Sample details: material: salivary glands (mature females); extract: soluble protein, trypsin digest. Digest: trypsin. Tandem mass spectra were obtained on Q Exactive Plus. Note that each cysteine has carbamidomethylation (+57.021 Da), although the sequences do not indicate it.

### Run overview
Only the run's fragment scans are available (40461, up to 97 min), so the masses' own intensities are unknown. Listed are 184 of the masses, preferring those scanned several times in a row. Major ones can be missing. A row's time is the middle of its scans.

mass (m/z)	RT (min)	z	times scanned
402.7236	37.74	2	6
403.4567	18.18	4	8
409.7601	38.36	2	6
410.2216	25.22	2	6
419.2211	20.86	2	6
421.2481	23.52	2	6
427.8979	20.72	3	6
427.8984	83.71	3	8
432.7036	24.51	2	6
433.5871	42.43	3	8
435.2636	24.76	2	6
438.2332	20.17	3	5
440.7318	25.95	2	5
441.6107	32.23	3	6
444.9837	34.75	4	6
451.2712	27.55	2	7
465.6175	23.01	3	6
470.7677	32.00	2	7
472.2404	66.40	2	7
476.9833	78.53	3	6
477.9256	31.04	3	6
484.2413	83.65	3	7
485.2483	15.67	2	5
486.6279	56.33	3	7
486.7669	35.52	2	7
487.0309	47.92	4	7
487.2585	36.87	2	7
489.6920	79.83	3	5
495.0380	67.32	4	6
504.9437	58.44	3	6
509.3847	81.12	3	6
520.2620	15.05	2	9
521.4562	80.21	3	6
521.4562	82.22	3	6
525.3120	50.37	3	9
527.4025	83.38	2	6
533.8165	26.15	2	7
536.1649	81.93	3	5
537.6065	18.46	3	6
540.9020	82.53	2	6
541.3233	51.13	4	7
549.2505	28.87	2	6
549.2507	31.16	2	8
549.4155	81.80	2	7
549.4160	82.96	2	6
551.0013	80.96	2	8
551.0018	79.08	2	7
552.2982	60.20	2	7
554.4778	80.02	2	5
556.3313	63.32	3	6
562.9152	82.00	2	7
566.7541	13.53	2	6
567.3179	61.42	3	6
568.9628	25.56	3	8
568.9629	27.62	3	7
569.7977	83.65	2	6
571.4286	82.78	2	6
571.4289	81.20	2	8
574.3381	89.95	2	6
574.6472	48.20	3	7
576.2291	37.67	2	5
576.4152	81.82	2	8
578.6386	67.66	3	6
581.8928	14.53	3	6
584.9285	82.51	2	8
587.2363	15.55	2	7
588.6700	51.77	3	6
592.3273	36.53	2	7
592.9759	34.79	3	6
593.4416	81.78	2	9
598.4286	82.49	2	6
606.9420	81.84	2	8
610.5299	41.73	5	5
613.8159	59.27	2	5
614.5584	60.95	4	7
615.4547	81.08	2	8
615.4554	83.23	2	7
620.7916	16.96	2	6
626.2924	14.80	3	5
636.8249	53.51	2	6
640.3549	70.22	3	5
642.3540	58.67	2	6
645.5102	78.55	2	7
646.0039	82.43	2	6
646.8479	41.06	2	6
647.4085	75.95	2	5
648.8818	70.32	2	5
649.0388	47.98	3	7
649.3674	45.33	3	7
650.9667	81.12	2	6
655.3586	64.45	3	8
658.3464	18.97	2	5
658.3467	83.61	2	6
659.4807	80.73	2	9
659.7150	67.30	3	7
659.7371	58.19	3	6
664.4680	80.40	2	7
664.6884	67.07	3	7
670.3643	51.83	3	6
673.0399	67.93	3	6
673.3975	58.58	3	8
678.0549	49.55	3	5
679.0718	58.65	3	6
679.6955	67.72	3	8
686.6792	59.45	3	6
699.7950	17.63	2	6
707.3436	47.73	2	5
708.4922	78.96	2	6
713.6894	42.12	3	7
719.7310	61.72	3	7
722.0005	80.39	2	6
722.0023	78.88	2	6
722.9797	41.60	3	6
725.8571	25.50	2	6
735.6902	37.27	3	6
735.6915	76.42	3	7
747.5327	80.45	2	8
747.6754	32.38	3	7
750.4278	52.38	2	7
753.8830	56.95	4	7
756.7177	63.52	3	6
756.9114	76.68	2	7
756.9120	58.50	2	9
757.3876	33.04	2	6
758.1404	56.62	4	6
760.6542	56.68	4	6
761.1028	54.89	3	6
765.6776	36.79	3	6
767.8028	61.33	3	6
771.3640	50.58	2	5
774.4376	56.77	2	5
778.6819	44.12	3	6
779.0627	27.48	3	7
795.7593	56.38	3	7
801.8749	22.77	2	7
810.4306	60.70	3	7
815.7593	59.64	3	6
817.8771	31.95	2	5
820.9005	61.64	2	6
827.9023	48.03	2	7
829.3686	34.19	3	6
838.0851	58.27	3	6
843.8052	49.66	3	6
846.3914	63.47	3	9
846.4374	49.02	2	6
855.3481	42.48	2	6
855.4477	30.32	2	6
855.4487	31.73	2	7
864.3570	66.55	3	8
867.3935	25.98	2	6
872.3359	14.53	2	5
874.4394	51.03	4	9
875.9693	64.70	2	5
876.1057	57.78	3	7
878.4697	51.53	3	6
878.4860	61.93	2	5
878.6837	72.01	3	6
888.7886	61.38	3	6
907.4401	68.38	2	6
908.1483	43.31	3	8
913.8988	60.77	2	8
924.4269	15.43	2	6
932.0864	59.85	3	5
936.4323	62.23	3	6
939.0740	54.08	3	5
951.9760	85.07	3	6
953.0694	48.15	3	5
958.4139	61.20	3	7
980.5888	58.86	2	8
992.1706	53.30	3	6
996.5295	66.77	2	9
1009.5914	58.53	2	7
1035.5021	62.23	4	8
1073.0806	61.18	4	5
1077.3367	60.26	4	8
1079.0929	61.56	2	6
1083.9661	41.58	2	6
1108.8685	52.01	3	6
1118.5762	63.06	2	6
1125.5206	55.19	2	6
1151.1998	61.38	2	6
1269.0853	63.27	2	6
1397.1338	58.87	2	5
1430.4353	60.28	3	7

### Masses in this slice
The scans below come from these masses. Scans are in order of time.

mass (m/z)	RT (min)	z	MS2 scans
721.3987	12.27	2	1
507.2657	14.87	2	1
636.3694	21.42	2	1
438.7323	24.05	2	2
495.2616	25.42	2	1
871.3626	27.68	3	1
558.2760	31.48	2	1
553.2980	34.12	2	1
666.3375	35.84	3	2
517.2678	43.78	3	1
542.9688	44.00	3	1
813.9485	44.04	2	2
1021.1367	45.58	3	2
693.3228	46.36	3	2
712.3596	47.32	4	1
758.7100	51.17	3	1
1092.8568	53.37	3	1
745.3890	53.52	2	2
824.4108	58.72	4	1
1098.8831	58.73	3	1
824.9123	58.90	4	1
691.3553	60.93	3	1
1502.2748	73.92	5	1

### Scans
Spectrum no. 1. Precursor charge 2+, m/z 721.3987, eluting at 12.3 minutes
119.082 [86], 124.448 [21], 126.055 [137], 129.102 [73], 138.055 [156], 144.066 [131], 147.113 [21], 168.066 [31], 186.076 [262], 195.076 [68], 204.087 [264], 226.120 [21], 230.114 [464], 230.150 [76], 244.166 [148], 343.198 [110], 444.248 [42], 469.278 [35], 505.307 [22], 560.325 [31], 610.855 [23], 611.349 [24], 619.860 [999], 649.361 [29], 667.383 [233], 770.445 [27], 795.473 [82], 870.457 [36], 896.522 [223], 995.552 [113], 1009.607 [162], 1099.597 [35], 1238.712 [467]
Putative peptide: no confident match

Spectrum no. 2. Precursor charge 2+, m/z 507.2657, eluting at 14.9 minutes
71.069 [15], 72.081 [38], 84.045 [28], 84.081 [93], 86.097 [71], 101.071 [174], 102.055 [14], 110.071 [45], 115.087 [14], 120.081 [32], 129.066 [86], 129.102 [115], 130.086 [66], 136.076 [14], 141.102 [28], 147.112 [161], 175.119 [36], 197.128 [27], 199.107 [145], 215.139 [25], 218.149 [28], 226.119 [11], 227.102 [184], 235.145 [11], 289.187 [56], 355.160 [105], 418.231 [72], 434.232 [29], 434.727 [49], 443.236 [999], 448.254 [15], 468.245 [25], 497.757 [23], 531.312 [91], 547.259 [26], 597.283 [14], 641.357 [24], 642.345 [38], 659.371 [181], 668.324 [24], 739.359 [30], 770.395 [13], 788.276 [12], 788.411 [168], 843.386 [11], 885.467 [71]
Putative peptide: GAPEQIEAAK, probability 99%
Peak annotations: y8++ = 443.236 | int(PE) = 227.102 | y6+ = 659.371 | a2+ = 101.071 | y7+ = 788.411 | y1+ = 147.112 | int(PE-CO) = 199.107 | y1-H2O+ = 129.102 | b4+ = 355.160 | Imm-K-NH3 = 84.081 | y5+ = 531.312 | b2+ = 129.066 | y4+ = 418.231 | Imm-L/I = 86.097 | y8+ = 885.467 | y1-NH3+ = 130.086 | y3+ = 289.187 | y8-NH3++ = 434.727 | y6-NH3+ = 642.345 | y8-H2O++ = 434.232 | y2+ = 218.149 | Imm-E-H2O = 84.045 | int(PEQI) = 468.245 | y6-H2O+ = 641.357 | int(PEQIEA) = 668.324 | Imm-E = 102.055 | int(PEQIE) = 597.283 | y7-H2O+ = 770.395 | b3+ = 226.119

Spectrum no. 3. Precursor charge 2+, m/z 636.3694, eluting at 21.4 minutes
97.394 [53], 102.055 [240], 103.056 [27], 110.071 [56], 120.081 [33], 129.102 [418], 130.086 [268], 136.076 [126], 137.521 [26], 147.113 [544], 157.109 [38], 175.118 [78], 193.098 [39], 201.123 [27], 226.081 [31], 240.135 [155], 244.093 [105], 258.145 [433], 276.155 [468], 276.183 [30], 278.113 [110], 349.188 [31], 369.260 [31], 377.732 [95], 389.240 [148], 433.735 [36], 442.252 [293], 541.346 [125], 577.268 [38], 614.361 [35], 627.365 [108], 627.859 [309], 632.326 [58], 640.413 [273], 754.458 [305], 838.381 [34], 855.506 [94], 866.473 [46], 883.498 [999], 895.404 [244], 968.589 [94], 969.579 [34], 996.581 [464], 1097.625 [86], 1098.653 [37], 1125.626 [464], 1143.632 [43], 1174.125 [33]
Putative peptide: RLVTAVNEIEK, probability 99%
Peak annotations: b8+ = 883.498 | y1+ = 147.113 | y2+ = 276.155 | b10+ = 1125.626 | b9+ = 996.581 | y2-H2O+ = 258.145 | y1-H2O+ = 129.102 | prec-NH3++ = 627.859 | b7+ = 754.458 | b8++ = 442.252 | b6+ = 640.413 | y1-NH3+ = 130.086 | Imm-E = 102.055 | y3+ = 389.240 | b5+ = 541.346 | prec-H2O++ = 627.365 | int(NE) = 244.093 | b7++ = 377.732 | a9+ = 968.589 | a8+ = 855.506 | y10-H2O+ = 1097.625 | y5+ = 632.326 | b8-NH3+ = 866.473 | b3+ = 369.260 | int(NE-H2O) = 226.081 | int(VT) = 201.123

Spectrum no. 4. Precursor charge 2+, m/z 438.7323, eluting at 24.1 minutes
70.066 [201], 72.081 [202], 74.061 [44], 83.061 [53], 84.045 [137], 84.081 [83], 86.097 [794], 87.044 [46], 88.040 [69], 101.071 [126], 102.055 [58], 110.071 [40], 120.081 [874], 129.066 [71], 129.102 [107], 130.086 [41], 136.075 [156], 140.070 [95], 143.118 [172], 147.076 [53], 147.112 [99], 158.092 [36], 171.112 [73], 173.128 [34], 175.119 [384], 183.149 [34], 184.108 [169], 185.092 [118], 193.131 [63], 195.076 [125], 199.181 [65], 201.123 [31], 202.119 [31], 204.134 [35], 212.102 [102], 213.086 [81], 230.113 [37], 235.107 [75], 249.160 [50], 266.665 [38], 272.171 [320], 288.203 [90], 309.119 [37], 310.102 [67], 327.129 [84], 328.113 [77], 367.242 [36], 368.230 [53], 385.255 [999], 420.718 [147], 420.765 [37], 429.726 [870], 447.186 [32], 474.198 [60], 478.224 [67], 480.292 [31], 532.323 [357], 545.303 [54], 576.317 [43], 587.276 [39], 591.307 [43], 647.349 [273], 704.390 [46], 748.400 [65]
Putative peptide: QTDFPLR, probability 99%
Peak annotations: y3+ = 385.255 | Imm-F = 120.081 | prec-H2O++ = 429.726 | Imm-L/I = 86.097 | y1+ = 175.119 | y4+ = 532.323 | y5+ = 647.349 | Imm-P = 70.066 | Imm-Q-NH3 = 84.045 | a1+ = 101.071 | b2-H2O+ = 212.102 | y2+ = 288.203 | b3-H2O+ = 327.129 | b2-NH3+ = 213.086 | b3-NH3+ = 328.113 | Imm-D = 88.040 | y6+ = 748.400 | b4-H2O+ = 474.198 | y3-NH3+ = 368.230 | Imm-T = 74.061 | y4++ = 266.665 | b2+ = 230.113 | y3-H2O+ = 367.242 | y1-NH3+ = 158.092 | a2+ = 202.119

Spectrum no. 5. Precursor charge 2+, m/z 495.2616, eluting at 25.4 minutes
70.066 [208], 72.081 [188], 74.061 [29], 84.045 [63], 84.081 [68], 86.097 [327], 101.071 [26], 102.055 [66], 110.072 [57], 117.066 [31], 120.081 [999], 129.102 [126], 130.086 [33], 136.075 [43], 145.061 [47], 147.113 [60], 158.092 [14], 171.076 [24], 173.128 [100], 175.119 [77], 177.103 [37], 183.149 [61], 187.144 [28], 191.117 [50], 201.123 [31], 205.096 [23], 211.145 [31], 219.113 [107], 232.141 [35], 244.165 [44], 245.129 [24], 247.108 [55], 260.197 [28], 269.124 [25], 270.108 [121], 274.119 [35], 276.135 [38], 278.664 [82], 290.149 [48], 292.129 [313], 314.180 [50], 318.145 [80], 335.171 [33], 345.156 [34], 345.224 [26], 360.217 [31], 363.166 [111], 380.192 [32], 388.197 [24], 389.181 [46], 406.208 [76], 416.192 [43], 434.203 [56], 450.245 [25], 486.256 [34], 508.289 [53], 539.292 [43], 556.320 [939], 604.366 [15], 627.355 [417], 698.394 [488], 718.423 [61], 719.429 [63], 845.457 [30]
Putative peptide: SGFAAPNLGR, probability 99%
Peak annotations: Imm-F = 120.081 | y5+ = 556.320 | y7+ = 698.394 | y6+ = 627.355 | Imm-L/I = 86.097 | b3+ = 292.129 | Imm-P = 70.066 | b4+ = 363.166 | int(FA) = 219.113 | y5++ = 278.664 | y1+ = 175.119 | a5+ = 406.208 | b5+ = 434.203 | int(FA-CO) = 191.117 | y6++ = 314.180 | int(FAA) = 290.149 | b2+ = 145.061 | b5-H2O+ = 416.192 | y5-NH3+ = 539.292 | int(GFA) = 276.135 | int(GF-CO) = 177.103 | b3-H2O+ = 274.119 | y2+ = 232.141 | prec-H2O++ = 486.256 | b4-H2O+ = 345.156 | a4+ = 335.171 | a2+ = 117.066 | y8+ = 845.457 | y3+ = 345.224 | int(GF) = 205.096 | y1-NH3+ = 158.092

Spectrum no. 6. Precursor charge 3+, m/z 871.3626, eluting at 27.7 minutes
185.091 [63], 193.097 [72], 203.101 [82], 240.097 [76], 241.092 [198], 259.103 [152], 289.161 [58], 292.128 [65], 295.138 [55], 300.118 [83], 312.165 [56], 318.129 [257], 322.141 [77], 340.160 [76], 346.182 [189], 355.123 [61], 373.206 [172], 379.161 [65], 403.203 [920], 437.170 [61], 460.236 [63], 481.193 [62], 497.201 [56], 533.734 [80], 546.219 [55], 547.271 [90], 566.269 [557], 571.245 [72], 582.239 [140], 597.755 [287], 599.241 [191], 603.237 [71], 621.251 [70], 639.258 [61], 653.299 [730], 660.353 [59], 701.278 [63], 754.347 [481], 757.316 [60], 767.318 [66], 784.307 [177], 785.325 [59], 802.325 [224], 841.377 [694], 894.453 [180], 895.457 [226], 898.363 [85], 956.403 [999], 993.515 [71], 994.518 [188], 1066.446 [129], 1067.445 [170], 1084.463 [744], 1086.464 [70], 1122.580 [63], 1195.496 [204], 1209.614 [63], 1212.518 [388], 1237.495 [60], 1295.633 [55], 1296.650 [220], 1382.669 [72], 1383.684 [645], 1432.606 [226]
Putative peptide: unassigned

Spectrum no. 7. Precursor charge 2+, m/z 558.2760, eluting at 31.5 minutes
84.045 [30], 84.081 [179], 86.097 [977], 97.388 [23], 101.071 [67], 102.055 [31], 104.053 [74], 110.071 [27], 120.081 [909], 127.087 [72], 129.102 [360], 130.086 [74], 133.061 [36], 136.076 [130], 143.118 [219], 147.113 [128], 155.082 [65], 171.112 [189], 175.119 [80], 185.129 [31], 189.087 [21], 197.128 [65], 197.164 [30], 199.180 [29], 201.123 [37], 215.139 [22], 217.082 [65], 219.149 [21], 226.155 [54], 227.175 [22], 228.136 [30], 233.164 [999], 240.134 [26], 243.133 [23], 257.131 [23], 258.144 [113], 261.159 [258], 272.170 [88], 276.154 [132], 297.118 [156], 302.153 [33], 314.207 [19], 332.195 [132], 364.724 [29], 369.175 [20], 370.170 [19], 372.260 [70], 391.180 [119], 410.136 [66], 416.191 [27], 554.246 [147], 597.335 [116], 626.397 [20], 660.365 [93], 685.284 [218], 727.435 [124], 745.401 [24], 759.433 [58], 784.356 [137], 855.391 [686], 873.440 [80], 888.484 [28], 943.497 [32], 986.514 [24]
Putative peptide: unassigned

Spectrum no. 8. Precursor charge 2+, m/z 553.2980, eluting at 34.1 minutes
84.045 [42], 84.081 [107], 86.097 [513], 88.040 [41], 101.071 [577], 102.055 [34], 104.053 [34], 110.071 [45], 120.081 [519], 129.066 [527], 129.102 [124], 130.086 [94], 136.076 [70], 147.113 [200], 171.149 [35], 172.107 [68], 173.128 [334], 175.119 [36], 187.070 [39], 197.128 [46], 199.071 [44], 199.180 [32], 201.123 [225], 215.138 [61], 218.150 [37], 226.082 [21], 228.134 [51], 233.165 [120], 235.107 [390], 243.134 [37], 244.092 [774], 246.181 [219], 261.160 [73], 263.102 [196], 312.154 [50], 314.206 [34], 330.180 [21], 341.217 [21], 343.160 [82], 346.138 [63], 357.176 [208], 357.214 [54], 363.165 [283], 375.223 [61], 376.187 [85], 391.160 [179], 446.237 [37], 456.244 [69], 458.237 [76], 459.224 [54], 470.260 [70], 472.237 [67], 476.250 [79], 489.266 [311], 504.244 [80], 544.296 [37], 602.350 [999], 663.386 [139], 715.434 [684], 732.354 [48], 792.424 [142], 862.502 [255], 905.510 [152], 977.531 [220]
Putative peptide: GADFIINEVK, probability 99%
Peak annotations: y5+ = 602.350 | b3+ = 244.092 | y6+ = 715.434 | a2+ = 101.071 | b2+ = 129.066 | Imm-F = 120.081 | Imm-L/I = 86.097 | int(DF-CO) = 235.107 | y4+ = 489.266 | a4+ = 363.165 | y7+ = 862.502 | y8+ = 977.531 | y2+ = 246.181 | int(INE) = 357.176 | y1+ = 147.113 | int(DF) = 263.102 | b4+ = 391.160 | y1-H2O+ = 129.102 | int(FI-CO) = 233.165 | Imm-K-NH3 = 84.081 | y1-NH3+ = 130.086 | int(DFI) = 376.187 | int(NEV) = 343.160 | b5+ = 504.244 | a5+ = 476.250 | int(FI) = 261.160 | int(IINE) = 470.260 | int(INEV) = 456.244 | y4-NH3+ = 472.237 | y3+ = 375.223 | y3-H2O+ = 357.214 | int(IN) = 228.134 | Imm-E-H2O = 84.045 | Imm-D = 88.040 | int(AD) = 187.070 | prec-H2O++ = 544.296 | Imm-E = 102.055 | b3-H2O+ = 226.082 | int(IIN) = 341.217

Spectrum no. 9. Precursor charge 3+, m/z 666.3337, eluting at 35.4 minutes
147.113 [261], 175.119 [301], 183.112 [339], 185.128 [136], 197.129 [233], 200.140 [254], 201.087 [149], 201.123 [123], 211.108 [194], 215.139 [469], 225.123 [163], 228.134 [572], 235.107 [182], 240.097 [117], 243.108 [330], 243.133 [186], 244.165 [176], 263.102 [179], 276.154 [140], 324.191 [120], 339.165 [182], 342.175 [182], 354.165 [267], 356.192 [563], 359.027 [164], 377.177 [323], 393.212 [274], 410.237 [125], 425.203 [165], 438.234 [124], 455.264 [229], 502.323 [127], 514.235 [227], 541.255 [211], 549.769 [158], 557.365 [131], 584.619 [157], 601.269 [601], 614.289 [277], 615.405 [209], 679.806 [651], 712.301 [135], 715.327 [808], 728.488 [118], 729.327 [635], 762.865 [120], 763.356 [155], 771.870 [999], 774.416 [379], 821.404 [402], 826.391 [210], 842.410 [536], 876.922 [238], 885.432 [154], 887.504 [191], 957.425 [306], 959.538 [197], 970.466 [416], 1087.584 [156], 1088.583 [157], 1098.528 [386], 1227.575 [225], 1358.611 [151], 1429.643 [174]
Putative peptide: LNQVLAMEQQIQSHSDR, probability 99%
Peak annotations: y13++ = 771.870 | y12++ = 715.327 | y11++ = 679.806 | y6+ = 729.327 | y5+ = 601.269 | b2+ = 228.134 | b3+ = 356.192 | y7+ = 842.410 | y8+ = 970.466 | y14++ = 821.404 | y9+ = 1098.528 | int(NQ) = 243.108 | y3+ = 377.177 | y1+ = 175.119 | y10++ = 614.289 | a2+ = 200.140 | y15-NH3++ = 876.922 | b4+ = 455.264 | y4+ = 514.235 | y10+ = 1227.575 | y9-NH3++ = 541.255 | b2-NH3+ = 211.108 | int(NQV) = 342.175 | b3-NH3+ = 339.165 | y12+ = 1429.643 | y9++ = 549.769 | y13-NH3++ = 763.356 | y15++ = 885.432 | y11+ = 1358.611 | int(LA) = 185.128 | y6-NH3+ = 712.301 | b4-NH3+ = 438.234 | y13-H2O++ = 762.865

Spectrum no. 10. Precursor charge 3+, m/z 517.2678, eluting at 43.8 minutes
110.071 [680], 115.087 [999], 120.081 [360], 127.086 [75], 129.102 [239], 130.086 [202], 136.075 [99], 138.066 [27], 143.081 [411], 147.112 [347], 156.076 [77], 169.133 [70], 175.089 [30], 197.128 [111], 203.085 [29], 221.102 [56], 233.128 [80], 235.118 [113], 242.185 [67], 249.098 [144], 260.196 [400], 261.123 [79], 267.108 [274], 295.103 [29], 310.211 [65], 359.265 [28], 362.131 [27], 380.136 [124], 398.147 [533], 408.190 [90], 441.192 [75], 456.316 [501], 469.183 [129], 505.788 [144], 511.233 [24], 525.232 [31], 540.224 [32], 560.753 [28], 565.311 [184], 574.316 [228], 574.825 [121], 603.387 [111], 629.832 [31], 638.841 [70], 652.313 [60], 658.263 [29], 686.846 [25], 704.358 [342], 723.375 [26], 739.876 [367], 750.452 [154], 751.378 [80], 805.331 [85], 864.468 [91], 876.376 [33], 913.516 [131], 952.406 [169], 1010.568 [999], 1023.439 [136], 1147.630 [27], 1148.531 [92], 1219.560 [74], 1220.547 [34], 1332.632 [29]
Putative peptide: AAMEHPYFFPVLK, probability 99%
Peak annotations: a2+ = 115.087 | y8+ = 1010.568 | Imm-H = 110.071 | int(MEH) = 398.147 | y4+ = 456.316 | b2+ = 143.081 | y2+ = 260.196 | y12++ = 739.876 | Imm-F = 120.081 | y1+ = 147.112 | y11++ = 704.358 | int(EH) = 267.108 | y1-H2O+ = 129.102 | y9++ = 574.316 | y1-NH3+ = 130.086 | y6+ = 750.452 | y8++ = 505.788 | int(EH-H2O) = 249.098 | y7+ = 913.516 | int(AMEH) = 469.183 | int(MEH-H2O) = 380.136 | int(HP) = 235.118 | int(PV) = 197.128 | y5+ = 603.387 | Imm-Y = 136.075 | int(PYF) = 408.190 | int(PYFFPV) = 751.378 | int(PY-CO) = 233.128 | int(PY) = 261.123 | int(PV-CO) = 169.133 | y10++ = 638.841 | y2-H2O+ = 242.185 | int(PVL) = 310.211 | int(PYFFP) = 652.313 | b5+ = 540.224 | y10-H2O++ = 629.832 | int(AM-CO) = 175.089 | int(AM) = 203.085 | y3+ = 359.265 | y9+ = 1147.630

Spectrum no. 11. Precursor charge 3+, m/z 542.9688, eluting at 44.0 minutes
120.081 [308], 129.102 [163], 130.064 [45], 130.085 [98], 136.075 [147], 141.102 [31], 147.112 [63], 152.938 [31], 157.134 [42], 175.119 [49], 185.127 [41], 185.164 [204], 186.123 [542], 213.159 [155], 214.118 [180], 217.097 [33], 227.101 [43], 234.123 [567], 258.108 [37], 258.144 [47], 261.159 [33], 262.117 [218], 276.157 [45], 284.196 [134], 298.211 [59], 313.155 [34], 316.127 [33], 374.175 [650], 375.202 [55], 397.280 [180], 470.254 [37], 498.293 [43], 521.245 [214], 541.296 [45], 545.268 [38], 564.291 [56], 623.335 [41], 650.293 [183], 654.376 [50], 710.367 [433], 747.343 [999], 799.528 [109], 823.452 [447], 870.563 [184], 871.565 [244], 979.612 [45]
Putative peptide: VIAIIAEGIPENMTR, probability 99%
Peak annotations: y6+ = 747.343 | y6++ = 374.175 | y4+ = 521.245 | a2+ = 185.164 | y5+ = 650.293 | b4+ = 397.280 | b2+ = 213.159 | b3+ = 284.196 | int(IAI) = 298.211 | y1+ = 175.119 | int(AEG) = 258.108

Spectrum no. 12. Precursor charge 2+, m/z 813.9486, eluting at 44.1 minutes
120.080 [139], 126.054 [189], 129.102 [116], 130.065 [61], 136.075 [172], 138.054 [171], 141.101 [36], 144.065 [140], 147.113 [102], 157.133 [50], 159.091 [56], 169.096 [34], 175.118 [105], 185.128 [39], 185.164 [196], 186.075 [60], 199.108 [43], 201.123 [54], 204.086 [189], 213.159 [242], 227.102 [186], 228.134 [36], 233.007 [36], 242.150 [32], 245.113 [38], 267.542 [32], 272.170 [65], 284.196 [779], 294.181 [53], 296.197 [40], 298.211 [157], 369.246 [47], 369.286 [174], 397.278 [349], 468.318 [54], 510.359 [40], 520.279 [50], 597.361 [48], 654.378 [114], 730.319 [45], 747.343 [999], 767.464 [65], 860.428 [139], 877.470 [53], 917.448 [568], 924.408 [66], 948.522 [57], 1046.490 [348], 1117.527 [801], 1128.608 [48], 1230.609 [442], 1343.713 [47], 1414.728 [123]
The same neutral mass as scan 11, in a different charge state and at about the same time. Recurring here: that scan's b2+, b3+, b4+, y1+ and y6+.
Putative peptide: VIAIIAEGIPENMTR, probability 99%
Peak annotations: y6+ = 747.343 | y10+ = 1117.527 | b3+ = 284.196 | y8+ = 917.448 | y11+ = 1230.609 | b4+ = 397.278 | y9+ = 1046.490 | b2+ = 213.159 | a2+ = 185.164 | int(PE) = 227.102 | a4+ = 369.286 | int(IAI) = 298.211 | y7+ = 860.428 | y13+ = 1414.728 | y1+ = 175.118 | b8+ = 767.464 | int(IA-CO) = 157.133 | int(AIIA) = 369.246 | y6-NH3+ = 730.319 | int(PE-CO) = 199.108 | b5+ = 510.359 | int(IA) = 185.128

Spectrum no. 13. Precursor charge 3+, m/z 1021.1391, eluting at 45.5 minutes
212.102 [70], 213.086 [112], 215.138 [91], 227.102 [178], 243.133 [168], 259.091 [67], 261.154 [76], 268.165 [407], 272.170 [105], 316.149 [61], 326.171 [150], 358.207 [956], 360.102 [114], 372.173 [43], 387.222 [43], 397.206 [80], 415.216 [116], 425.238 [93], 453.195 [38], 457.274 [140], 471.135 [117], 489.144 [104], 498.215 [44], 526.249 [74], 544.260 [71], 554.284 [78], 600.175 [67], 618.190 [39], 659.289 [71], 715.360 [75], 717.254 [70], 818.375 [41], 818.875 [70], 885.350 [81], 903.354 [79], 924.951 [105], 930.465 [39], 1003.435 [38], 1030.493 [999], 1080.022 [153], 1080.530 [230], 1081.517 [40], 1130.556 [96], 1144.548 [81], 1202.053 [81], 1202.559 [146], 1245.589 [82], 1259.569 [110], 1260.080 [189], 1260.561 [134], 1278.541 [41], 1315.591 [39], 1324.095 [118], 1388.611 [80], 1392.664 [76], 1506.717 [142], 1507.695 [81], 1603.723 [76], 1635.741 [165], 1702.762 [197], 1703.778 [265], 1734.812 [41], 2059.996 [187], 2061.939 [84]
Putative peptide: ATIEEDDEVPDLVENFDEASKEEVPNK, probability 99%
Peak annotations: y18++ = 1030.493 | y3+ = 358.207 | b3-H2O+ = 268.165 | y19++ M+1 = 1080.530 | y22++ M+1 = 1260.080 | y18+ = 2059.996 | int(IE) = 243.133 | y14+ = 1635.741 | y19++ = 1080.022 | int(EVP) = 326.171 | y21++ M+1 = 1202.559 | y13+ = 1506.717 | y4+ = 457.274 | y23++ = 1324.095 | b4+ = 415.216 | int(EDD) = 360.102 | int(PD) = 213.086 | y22++ = 1259.569 | int(EEDD) = 489.144 | y10+ = 1130.556 | int(VPDL) = 425.238 | int(TI) = 215.138 | y11+ = 1245.589 | y20++ = 1144.548 | y21++ = 1202.053 | b8-H2O+ = 885.350 | b4-H2O+ = 397.206 | y24++ = 1388.611 | b8+ = 903.354 | int(PDLVE) = 554.284 | y2+ = 261.154 | y12+ = 1392.664 | y6+ = 715.360 | b5-H2O+ = 526.249 | b5+ = 544.260 | b6+ = 659.289 | int(PN) = 212.102 | y14++ M+1 = 818.875 | int(EE) = 259.091 | int(IEE) = 372.173 | a4+ = 387.222 | y14++ = 818.375 | y15+ = 1734.812 | y23-NH3++ = 1315.591

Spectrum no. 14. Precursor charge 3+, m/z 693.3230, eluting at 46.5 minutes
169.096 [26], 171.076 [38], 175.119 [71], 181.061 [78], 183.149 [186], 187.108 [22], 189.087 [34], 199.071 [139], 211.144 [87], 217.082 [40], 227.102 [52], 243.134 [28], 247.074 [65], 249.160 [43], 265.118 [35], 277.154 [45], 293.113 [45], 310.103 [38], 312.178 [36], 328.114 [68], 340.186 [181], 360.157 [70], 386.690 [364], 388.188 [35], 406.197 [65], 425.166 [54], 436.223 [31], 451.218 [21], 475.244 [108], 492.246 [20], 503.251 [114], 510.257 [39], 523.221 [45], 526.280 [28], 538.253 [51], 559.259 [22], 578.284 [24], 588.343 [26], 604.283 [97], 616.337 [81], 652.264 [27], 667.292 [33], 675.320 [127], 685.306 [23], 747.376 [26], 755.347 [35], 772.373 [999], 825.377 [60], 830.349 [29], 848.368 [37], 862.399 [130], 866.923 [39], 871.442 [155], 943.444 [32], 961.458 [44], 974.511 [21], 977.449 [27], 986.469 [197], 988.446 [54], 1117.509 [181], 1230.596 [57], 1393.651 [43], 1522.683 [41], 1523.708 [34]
Putative peptide: ESEPIEYLMDVPAEYHR, probability 99%
Peak annotations: y6+ = 772.373 | y6++ = 386.690 | y8+ = 986.469 | int(PI-CO) = 183.149 | y9+ = 1117.509 | int(EPI) = 340.186 | y7+ = 871.442 | b2-H2O+ = 199.071 | y5+ = 675.320 | int(PIEY) = 503.251 | y3+ = 475.244 | y4+ = 604.283 | int(PI) = 211.144 | int(PIEYL) = 616.337 | y1+ = 175.119 | int(LMD) = 360.157 | b3-H2O+ = 328.114 | int(IEY) = 406.197 | int(MD) = 247.074 | y10+ = 1230.596 | b4-H2O+ = 425.166 | int(EP) = 227.102 | b5-H2O+ = 538.253 | int(EY) = 293.113 | int(YLMD) = 523.221 | int(YL) = 277.154 | b8+ = 961.458 | int(YL-CO) = 249.160 | y11+ = 1393.651 | b2+ = 217.082 | y14++ = 866.923 | b7+ = 848.368 | y2+ = 312.178 | int(EY-CO) = 265.118 | int(IEY-H2O) = 388.188 | y6-NH3+ = 755.347 | a2+ = 189.087 | b6-H2O+ = 667.292 | b8-H2O+ = 943.444 | y7++ = 436.223 | b7-H2O+ = 830.349 | int(IE) = 243.134 | int(PA) = 169.096 | int(PIEYLM) = 747.376 | y14+++ = 578.284 | b6+ = 685.306 | y9++ = 559.259

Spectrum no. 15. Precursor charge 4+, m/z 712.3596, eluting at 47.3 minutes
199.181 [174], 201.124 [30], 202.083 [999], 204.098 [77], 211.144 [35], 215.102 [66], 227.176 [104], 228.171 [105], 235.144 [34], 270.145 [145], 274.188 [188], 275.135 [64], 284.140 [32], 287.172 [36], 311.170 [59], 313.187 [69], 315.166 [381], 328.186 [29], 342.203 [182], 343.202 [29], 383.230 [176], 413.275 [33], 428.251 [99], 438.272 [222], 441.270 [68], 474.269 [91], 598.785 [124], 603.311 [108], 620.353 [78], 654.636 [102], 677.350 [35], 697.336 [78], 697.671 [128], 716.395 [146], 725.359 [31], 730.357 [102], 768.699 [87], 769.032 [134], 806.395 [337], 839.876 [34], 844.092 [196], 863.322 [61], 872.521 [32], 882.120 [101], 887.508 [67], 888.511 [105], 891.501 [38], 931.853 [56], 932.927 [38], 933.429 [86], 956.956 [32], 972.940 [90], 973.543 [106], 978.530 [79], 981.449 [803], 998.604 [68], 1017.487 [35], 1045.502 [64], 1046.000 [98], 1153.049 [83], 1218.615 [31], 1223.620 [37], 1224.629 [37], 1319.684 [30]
Putative peptide: SNIILDVKPWDDETNMKELEAEVR selected as M+2, probability 99%
Peak annotations: b2+ = 202.083 | y16++ = 981.449 | b3+ = 315.166 | y20+++ = 806.395 | y21+++ = 844.092 | y2+ = 274.188 | int(ILD) = 342.203 | int(II-CO) = 199.181 | y6+ = 716.395 | y19+++ M+1 = 769.032 | y17+++ M+1 = 697.671 | y5+ = 603.311 | y8+ = 973.543 | int(VK) = 228.171 | int(II) = 227.176 | y16+++ = 654.636 | y18+++ = 730.357 | b4+ = 428.251 | y17++ M+1 = 1046.000 | y4+ = 474.269 | y16-NH3++ = 972.940 | y19+++ = 768.699 | y15++ M+1 = 933.429 | y17+++ = 697.336 | int(ILDV) = 441.270 | int(DV) = 215.102 | y17++ = 1045.502 | y15++ = 932.927 | a3+ = 287.172 | y14++ = 839.876 | int(PW) = 284.140 | y10+ = 1218.615 | int(LDV) = 328.186

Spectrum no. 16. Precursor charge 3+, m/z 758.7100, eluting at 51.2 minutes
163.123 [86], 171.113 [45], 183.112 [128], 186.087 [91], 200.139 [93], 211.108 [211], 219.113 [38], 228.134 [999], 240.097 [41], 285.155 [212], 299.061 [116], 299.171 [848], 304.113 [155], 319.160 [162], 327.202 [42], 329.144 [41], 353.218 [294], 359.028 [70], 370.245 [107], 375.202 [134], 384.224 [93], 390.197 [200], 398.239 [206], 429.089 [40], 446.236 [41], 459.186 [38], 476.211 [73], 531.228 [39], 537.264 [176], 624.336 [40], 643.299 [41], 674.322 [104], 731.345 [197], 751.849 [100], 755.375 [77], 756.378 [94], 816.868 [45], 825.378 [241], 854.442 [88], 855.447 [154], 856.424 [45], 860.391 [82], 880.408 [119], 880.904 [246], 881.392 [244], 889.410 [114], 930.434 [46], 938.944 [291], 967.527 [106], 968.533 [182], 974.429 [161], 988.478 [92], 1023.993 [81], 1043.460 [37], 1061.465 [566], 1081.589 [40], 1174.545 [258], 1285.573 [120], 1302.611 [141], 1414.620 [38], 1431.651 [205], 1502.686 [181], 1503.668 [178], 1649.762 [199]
Putative peptide: INAVVQFAEQLSNEGHFAGDK, probability 99%
Peak annotations: b2+ = 228.134 | b3+ = 299.171 | y10+ = 1061.465 | y17++ = 938.944 | y11+ = 1174.545 | y16-NH3++ = 880.904 | y15++ = 825.378 | int(NAV) = 285.155 | b2-NH3+ = 211.108 | b4+ = 398.239 | y13+ = 1431.651 | y4+ = 390.197 | y15+ = 1649.762 | y7+ = 731.345 | y14+ = 1502.686 | y5+ = 537.264 | y3+ = 319.160 | y9+ = 974.429 | y12+ = 1302.611 | int(VQF) = 375.202 | y12-NH3+ = 1285.573 | y16-H2O++ = 880.408 | y16++ = 889.410 | a4+ = 370.245 | y6+ = 674.322 | y14++ = 751.849 | a2+ = 200.139 | int(NAVV) = 384.224 | y18++ = 988.478 | int(NA) = 186.087 | y8+ = 860.391 | y19++ = 1023.993 | int(QFAE) = 476.211 | y17-NH3++ = 930.434 | int(AV) = 171.113 | y15-NH3++ = 816.868 | int(VVQ) = 327.202 | int(AEQ) = 329.144 | y12-NH3++ = 643.299 | int(VQFA) = 446.236 | y10++ = 531.228 | int(FA) = 219.113 | y13-NH3+ = 1414.620 | y10-H2O+ = 1043.460
Apparently also in the isolation window: TSDMLLVMSNLYK, 2+, precursor 757.88. Ions: b3+ = 304.113 | y5+ = 624.336 | y6+ = 755.375 | y7+ = 854.442 | y8+ = 967.527

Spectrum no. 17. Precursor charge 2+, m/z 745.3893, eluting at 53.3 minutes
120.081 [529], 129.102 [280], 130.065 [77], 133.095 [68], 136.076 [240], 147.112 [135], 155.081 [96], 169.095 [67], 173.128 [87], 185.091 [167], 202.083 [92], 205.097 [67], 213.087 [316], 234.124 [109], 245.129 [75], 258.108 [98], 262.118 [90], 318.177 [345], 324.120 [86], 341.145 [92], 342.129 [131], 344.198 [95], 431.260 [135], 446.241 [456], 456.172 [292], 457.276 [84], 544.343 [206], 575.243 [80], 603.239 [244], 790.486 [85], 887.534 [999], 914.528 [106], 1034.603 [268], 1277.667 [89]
Putative peptide: DPENFPFVLLGNK, probability 99%
Peak annotations: y8+ = 887.534 | Imm-F = 120.081 | y3+ = 318.177 | b2+ = 213.087 | b4+ = 456.172 | y1-H2O+ = 129.102 | y9+ = 1034.603 | b5+ = 603.239 | y5+ = 544.343 | a2+ = 185.091 | y1+ = 147.112 | y4+ = 431.260 | b3+ = 342.129 | int(NF-CO) = 234.124 | int(PFV) = 344.198 | int(PEN) = 341.145 | int(NF) = 262.118 | b3-H2O+ = 324.120 | y7+ = 790.486 | a5+ = 575.243 | int(FP) = 245.129

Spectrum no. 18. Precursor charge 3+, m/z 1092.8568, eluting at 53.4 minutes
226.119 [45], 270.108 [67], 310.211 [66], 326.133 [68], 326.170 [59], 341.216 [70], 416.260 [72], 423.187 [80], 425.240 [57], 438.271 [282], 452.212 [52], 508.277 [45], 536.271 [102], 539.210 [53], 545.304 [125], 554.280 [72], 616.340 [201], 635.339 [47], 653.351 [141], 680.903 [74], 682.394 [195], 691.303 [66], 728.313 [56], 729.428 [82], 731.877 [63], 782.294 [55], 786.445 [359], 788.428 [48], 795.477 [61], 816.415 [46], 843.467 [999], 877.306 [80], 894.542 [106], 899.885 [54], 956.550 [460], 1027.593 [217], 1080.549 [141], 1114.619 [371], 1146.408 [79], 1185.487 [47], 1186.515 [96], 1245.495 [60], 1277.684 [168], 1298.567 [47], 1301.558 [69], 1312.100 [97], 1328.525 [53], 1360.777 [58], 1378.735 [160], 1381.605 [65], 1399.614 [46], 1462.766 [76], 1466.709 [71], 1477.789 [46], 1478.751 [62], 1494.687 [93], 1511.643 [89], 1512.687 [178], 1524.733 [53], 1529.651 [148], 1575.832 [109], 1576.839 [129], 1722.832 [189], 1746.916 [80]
Putative peptide: EVDPLVYNMSHEDPGDVTYSAIGGLAEQIR selected as M+1, probability 99%
Peak annotations: y8+ = 843.467 | y9+ = 956.550 | y11+ = 1114.619 | y7+ = 786.445 | y10+ = 1027.593 | y5+ = 616.340 | y12+ = 1277.684 | y13+ = 1378.735 | b13+ = 1529.651 | b6+ = 653.351 | y4+ = 545.304 | b5-H2O+ = 536.271 | y24++ = 1312.100 | b28++ = 1494.687 | b13-H2O+ = 1511.643 | y6+ = 729.428 | y17+ = 1746.916 | b4-H2O+ = 423.187 | y3+ = 416.260 | b5+ = 554.280 | y27++ = 1466.709 | int(IGGL) = 341.216 | b3-H2O+ = 326.133 | int(DPG) = 270.108 | int(PLV) = 310.211 | int(DPL) = 326.170 | int(VDPL) = 425.240 | b16++ = 899.885 | b6-H2O+ = 635.339 | y14+ = 1477.789 | b7+ = 816.415

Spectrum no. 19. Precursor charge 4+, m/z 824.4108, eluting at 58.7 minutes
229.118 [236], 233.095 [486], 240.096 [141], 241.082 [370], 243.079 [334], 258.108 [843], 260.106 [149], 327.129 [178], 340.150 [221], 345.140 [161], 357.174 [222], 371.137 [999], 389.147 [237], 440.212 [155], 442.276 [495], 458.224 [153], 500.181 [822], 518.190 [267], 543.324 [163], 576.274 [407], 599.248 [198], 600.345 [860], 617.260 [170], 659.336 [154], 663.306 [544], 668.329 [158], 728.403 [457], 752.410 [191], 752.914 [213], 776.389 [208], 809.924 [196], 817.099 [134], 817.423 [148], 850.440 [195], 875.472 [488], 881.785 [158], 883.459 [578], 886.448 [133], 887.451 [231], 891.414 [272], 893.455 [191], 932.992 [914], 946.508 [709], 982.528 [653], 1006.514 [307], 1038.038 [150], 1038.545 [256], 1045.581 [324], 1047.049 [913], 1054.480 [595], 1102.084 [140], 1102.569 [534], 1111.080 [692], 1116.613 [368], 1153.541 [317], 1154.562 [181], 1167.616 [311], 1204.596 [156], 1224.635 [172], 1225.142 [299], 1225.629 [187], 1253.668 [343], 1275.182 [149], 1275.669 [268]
Putative peptide: EMQEVETNLQEVVFDHLHAVAFQGTPLGR, probability 98%
Peak annotations: b3-H2O+ = 371.137 | y17++ = 932.992 | y19++ = 1047.049 | y6+ = 600.345 | int(QE) = 258.108 | b4-H2O+ = 500.181 | y9+ = 946.508 | y20++ = 1111.080 | y18++ = 982.528 | y16++ = 883.459 | y20-NH3++ = 1102.569 | y4+ = 442.276 | y8+ = 875.472 | a2+ = 233.095 | y7+ = 728.403 | y11+ = 1116.613 | y12+ = 1253.668 | b2-H2O+ = 243.079 | y10+ = 1045.581 | y21++ = 1167.616 | y22++ M+1 = 1225.142 | b4+ = 518.190 | y19-NH3++ = 1038.545 | b3+ = 389.147 | int(EV) = 229.118 | int(QEV) = 357.174 | y14++ M+1 = 752.914 | b5-H2O+ = 599.248 | y15++ = 809.924 | y23+++ = 850.440 | y14++ = 752.410 | y24+++ = 893.455 | int(ETN-H2O) = 327.129 | y22++ = 1224.635 | b5+ = 617.260 | y5+ = 543.324 | int(ETN) = 345.140 | int(ETNL) = 458.224 | y19-H2O++ = 1038.038 | int(MQ) = 260.106 | int(QE-H2O) = 240.096

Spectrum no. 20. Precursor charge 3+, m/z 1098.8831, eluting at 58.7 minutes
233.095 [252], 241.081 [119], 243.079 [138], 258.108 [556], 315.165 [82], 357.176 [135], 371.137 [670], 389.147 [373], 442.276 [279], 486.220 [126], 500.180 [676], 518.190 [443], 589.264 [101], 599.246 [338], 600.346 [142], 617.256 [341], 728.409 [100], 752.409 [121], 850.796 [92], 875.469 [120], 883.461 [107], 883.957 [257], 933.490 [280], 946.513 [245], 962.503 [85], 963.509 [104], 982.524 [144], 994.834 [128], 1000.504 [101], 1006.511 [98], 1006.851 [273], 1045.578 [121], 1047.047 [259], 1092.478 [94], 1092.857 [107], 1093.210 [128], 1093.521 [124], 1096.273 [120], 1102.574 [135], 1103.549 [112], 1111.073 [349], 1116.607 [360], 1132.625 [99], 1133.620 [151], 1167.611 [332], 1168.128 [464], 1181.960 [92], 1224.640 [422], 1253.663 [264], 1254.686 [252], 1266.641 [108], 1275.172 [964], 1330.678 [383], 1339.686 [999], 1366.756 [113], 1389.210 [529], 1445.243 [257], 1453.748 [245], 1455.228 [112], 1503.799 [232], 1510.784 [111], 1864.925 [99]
Same neutral mass as scan 19, at another charge and at about the same time. Shared peaks include that scan's y12+, y14++, y16++, y18++, y19++, y20++, y21++ and y22++.
Putative peptide: EMQEVETNLQEVVFDHLHAVAFQGTPLGR, probability 99%
Peak annotations: y24++ = 1339.686 | y23++ = 1275.172 | b4-H2O+ = 500.180 | b3-H2O+ = 371.137 | int(QE) = 258.108 | y25++ = 1389.210 | b4+ = 518.190 | y22++ = 1224.640 | y24-H2O++ = 1330.678 | b3+ = 389.147 | y11+ = 1116.607 | y20++ = 1111.073 | b5+ = 617.256 | b5-H2O+ = 599.246 | y21++ = 1167.611 | y4+ = 442.276 | y12+ = 1253.663 | y19++ = 1047.047 | y26-NH3++ = 1445.243 | a2+ = 233.095 | y9+ = 946.513 | y26++ = 1453.748 | y14+ = 1503.799 | y18++ = 982.524 | y6+ = 600.346 | b2-H2O+ = 243.079 | y20-NH3++ = 1102.574 | int(QEV) = 357.176 | prec-NH3+++ = 1093.210 | int(QEVE) = 486.220 | y10+ = 1045.578 | y14++ = 752.409 | y8+ = 875.469 | y13+ = 1366.756 | y23-NH3++ = 1266.641 | y16++ = 883.461 | prec-H2O+++ = 1092.857 | a5+ = 589.264 | y7+ = 728.409

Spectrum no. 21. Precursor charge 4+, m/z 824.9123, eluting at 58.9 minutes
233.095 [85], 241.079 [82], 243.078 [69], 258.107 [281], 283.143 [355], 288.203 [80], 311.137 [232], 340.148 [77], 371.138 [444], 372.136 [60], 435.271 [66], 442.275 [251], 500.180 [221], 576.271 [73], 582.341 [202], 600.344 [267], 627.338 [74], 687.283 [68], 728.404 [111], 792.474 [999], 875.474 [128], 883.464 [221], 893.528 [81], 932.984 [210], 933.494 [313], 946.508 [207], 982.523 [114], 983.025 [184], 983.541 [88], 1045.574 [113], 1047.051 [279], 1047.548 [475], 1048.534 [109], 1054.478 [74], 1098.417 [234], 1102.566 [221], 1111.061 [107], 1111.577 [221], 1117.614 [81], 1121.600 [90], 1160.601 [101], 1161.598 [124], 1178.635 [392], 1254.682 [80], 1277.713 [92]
Putative peptide: EMQEVETNLQEVVFDHLHAVAFQGTPLGR selected as M+2, probability 90%
Peak annotations: y19++ M+1 = 1047.548 | b3-H2O+ = 371.138 | y17++ M+1 = 933.494 | y19++ = 1047.051 | y6+ = 600.344 | y4+ = 442.275 | y16++ = 883.464 | y20-NH3++ = 1102.566 | b4-H2O+ = 500.180 | y17++ = 932.984 | y9+ = 946.508 | y6-H2O+ = 582.341 | y18++ M+1 = 983.025 | y8+ = 875.474 | y18++ = 982.523 | y10+ = 1045.574 | y7+ = 728.404 | y20++ = 1111.061 | a2+ = 233.095 | y12++ = 627.338 | b2-H2O+ = 243.078

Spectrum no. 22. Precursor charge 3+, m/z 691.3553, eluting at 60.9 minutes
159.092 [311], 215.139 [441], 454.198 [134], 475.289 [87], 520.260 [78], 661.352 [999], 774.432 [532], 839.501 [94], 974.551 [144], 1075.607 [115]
Putative peptide: ELPDENLWTSILGEVQTK, probability 90%
Peak annotations: y6+ = 661.352 | y7+ = 774.432 | a2+ = 215.139 | Imm-W = 159.092 | y9+ = 974.551 | y10+ = 1075.607 | y4+ = 475.289

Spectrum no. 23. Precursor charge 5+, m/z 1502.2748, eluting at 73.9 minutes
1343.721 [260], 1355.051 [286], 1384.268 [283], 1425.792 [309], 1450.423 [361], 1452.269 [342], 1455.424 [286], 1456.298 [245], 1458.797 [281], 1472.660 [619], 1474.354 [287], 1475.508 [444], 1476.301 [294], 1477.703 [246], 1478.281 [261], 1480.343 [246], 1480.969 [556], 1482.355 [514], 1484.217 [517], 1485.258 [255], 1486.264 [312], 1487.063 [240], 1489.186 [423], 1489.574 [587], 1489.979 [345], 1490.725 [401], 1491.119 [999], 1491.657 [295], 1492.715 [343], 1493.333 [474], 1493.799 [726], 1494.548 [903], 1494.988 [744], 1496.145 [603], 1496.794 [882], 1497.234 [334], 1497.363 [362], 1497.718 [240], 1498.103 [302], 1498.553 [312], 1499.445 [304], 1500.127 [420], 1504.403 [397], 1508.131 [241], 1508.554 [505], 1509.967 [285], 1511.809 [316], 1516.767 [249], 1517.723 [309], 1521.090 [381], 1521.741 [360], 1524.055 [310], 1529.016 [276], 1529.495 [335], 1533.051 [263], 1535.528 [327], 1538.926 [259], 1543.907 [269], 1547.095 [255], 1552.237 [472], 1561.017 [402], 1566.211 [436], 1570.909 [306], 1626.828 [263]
Putative peptide: no peptide assigned

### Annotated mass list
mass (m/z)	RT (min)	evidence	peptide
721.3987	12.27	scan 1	not assigned
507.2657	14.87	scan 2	GAPEQIEAAK
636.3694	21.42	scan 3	RLVTAVNEIEK
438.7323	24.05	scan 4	QTDFPLR
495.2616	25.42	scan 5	SGFAAPNLGR
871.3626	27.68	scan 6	not assigned
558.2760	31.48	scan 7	not assigned
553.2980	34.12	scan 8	GADFIINEVK
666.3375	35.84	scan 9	LNQVLAMEQQIQSHSDR
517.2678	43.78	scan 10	AAMEHPYFFPVLK
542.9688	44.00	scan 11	VIAIIAEGIPENMTR
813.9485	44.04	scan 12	VIAIIAEGIPENMTR
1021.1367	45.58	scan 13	ATIEEDDEVPDLVENFDEASKEEVPNK
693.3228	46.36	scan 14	ESEPIEYLMDVPAEYHR
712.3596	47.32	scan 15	SNIILDVKPWDDETNMKELEAEVR selected as M+2
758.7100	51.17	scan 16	INAVVQFAEQLSNEGHFAGDK
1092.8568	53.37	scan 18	EVDPLVYNMSHEDPGDVTYSAIGGLAEQIR selected as M+1
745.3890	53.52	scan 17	DPENFPFVLLGNK
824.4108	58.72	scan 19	EMQEVETNLQEVVFDHLHAVAFQGTPLGR
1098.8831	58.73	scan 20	EMQEVETNLQEVVFDHLHAVAFQGTPLGR
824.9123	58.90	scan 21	EMQEVETNLQEVVFDHLHAVAFQGTPLGR selected as M+2
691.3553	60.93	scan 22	ELPDENLWTSILGEVQTK
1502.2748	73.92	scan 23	not assigned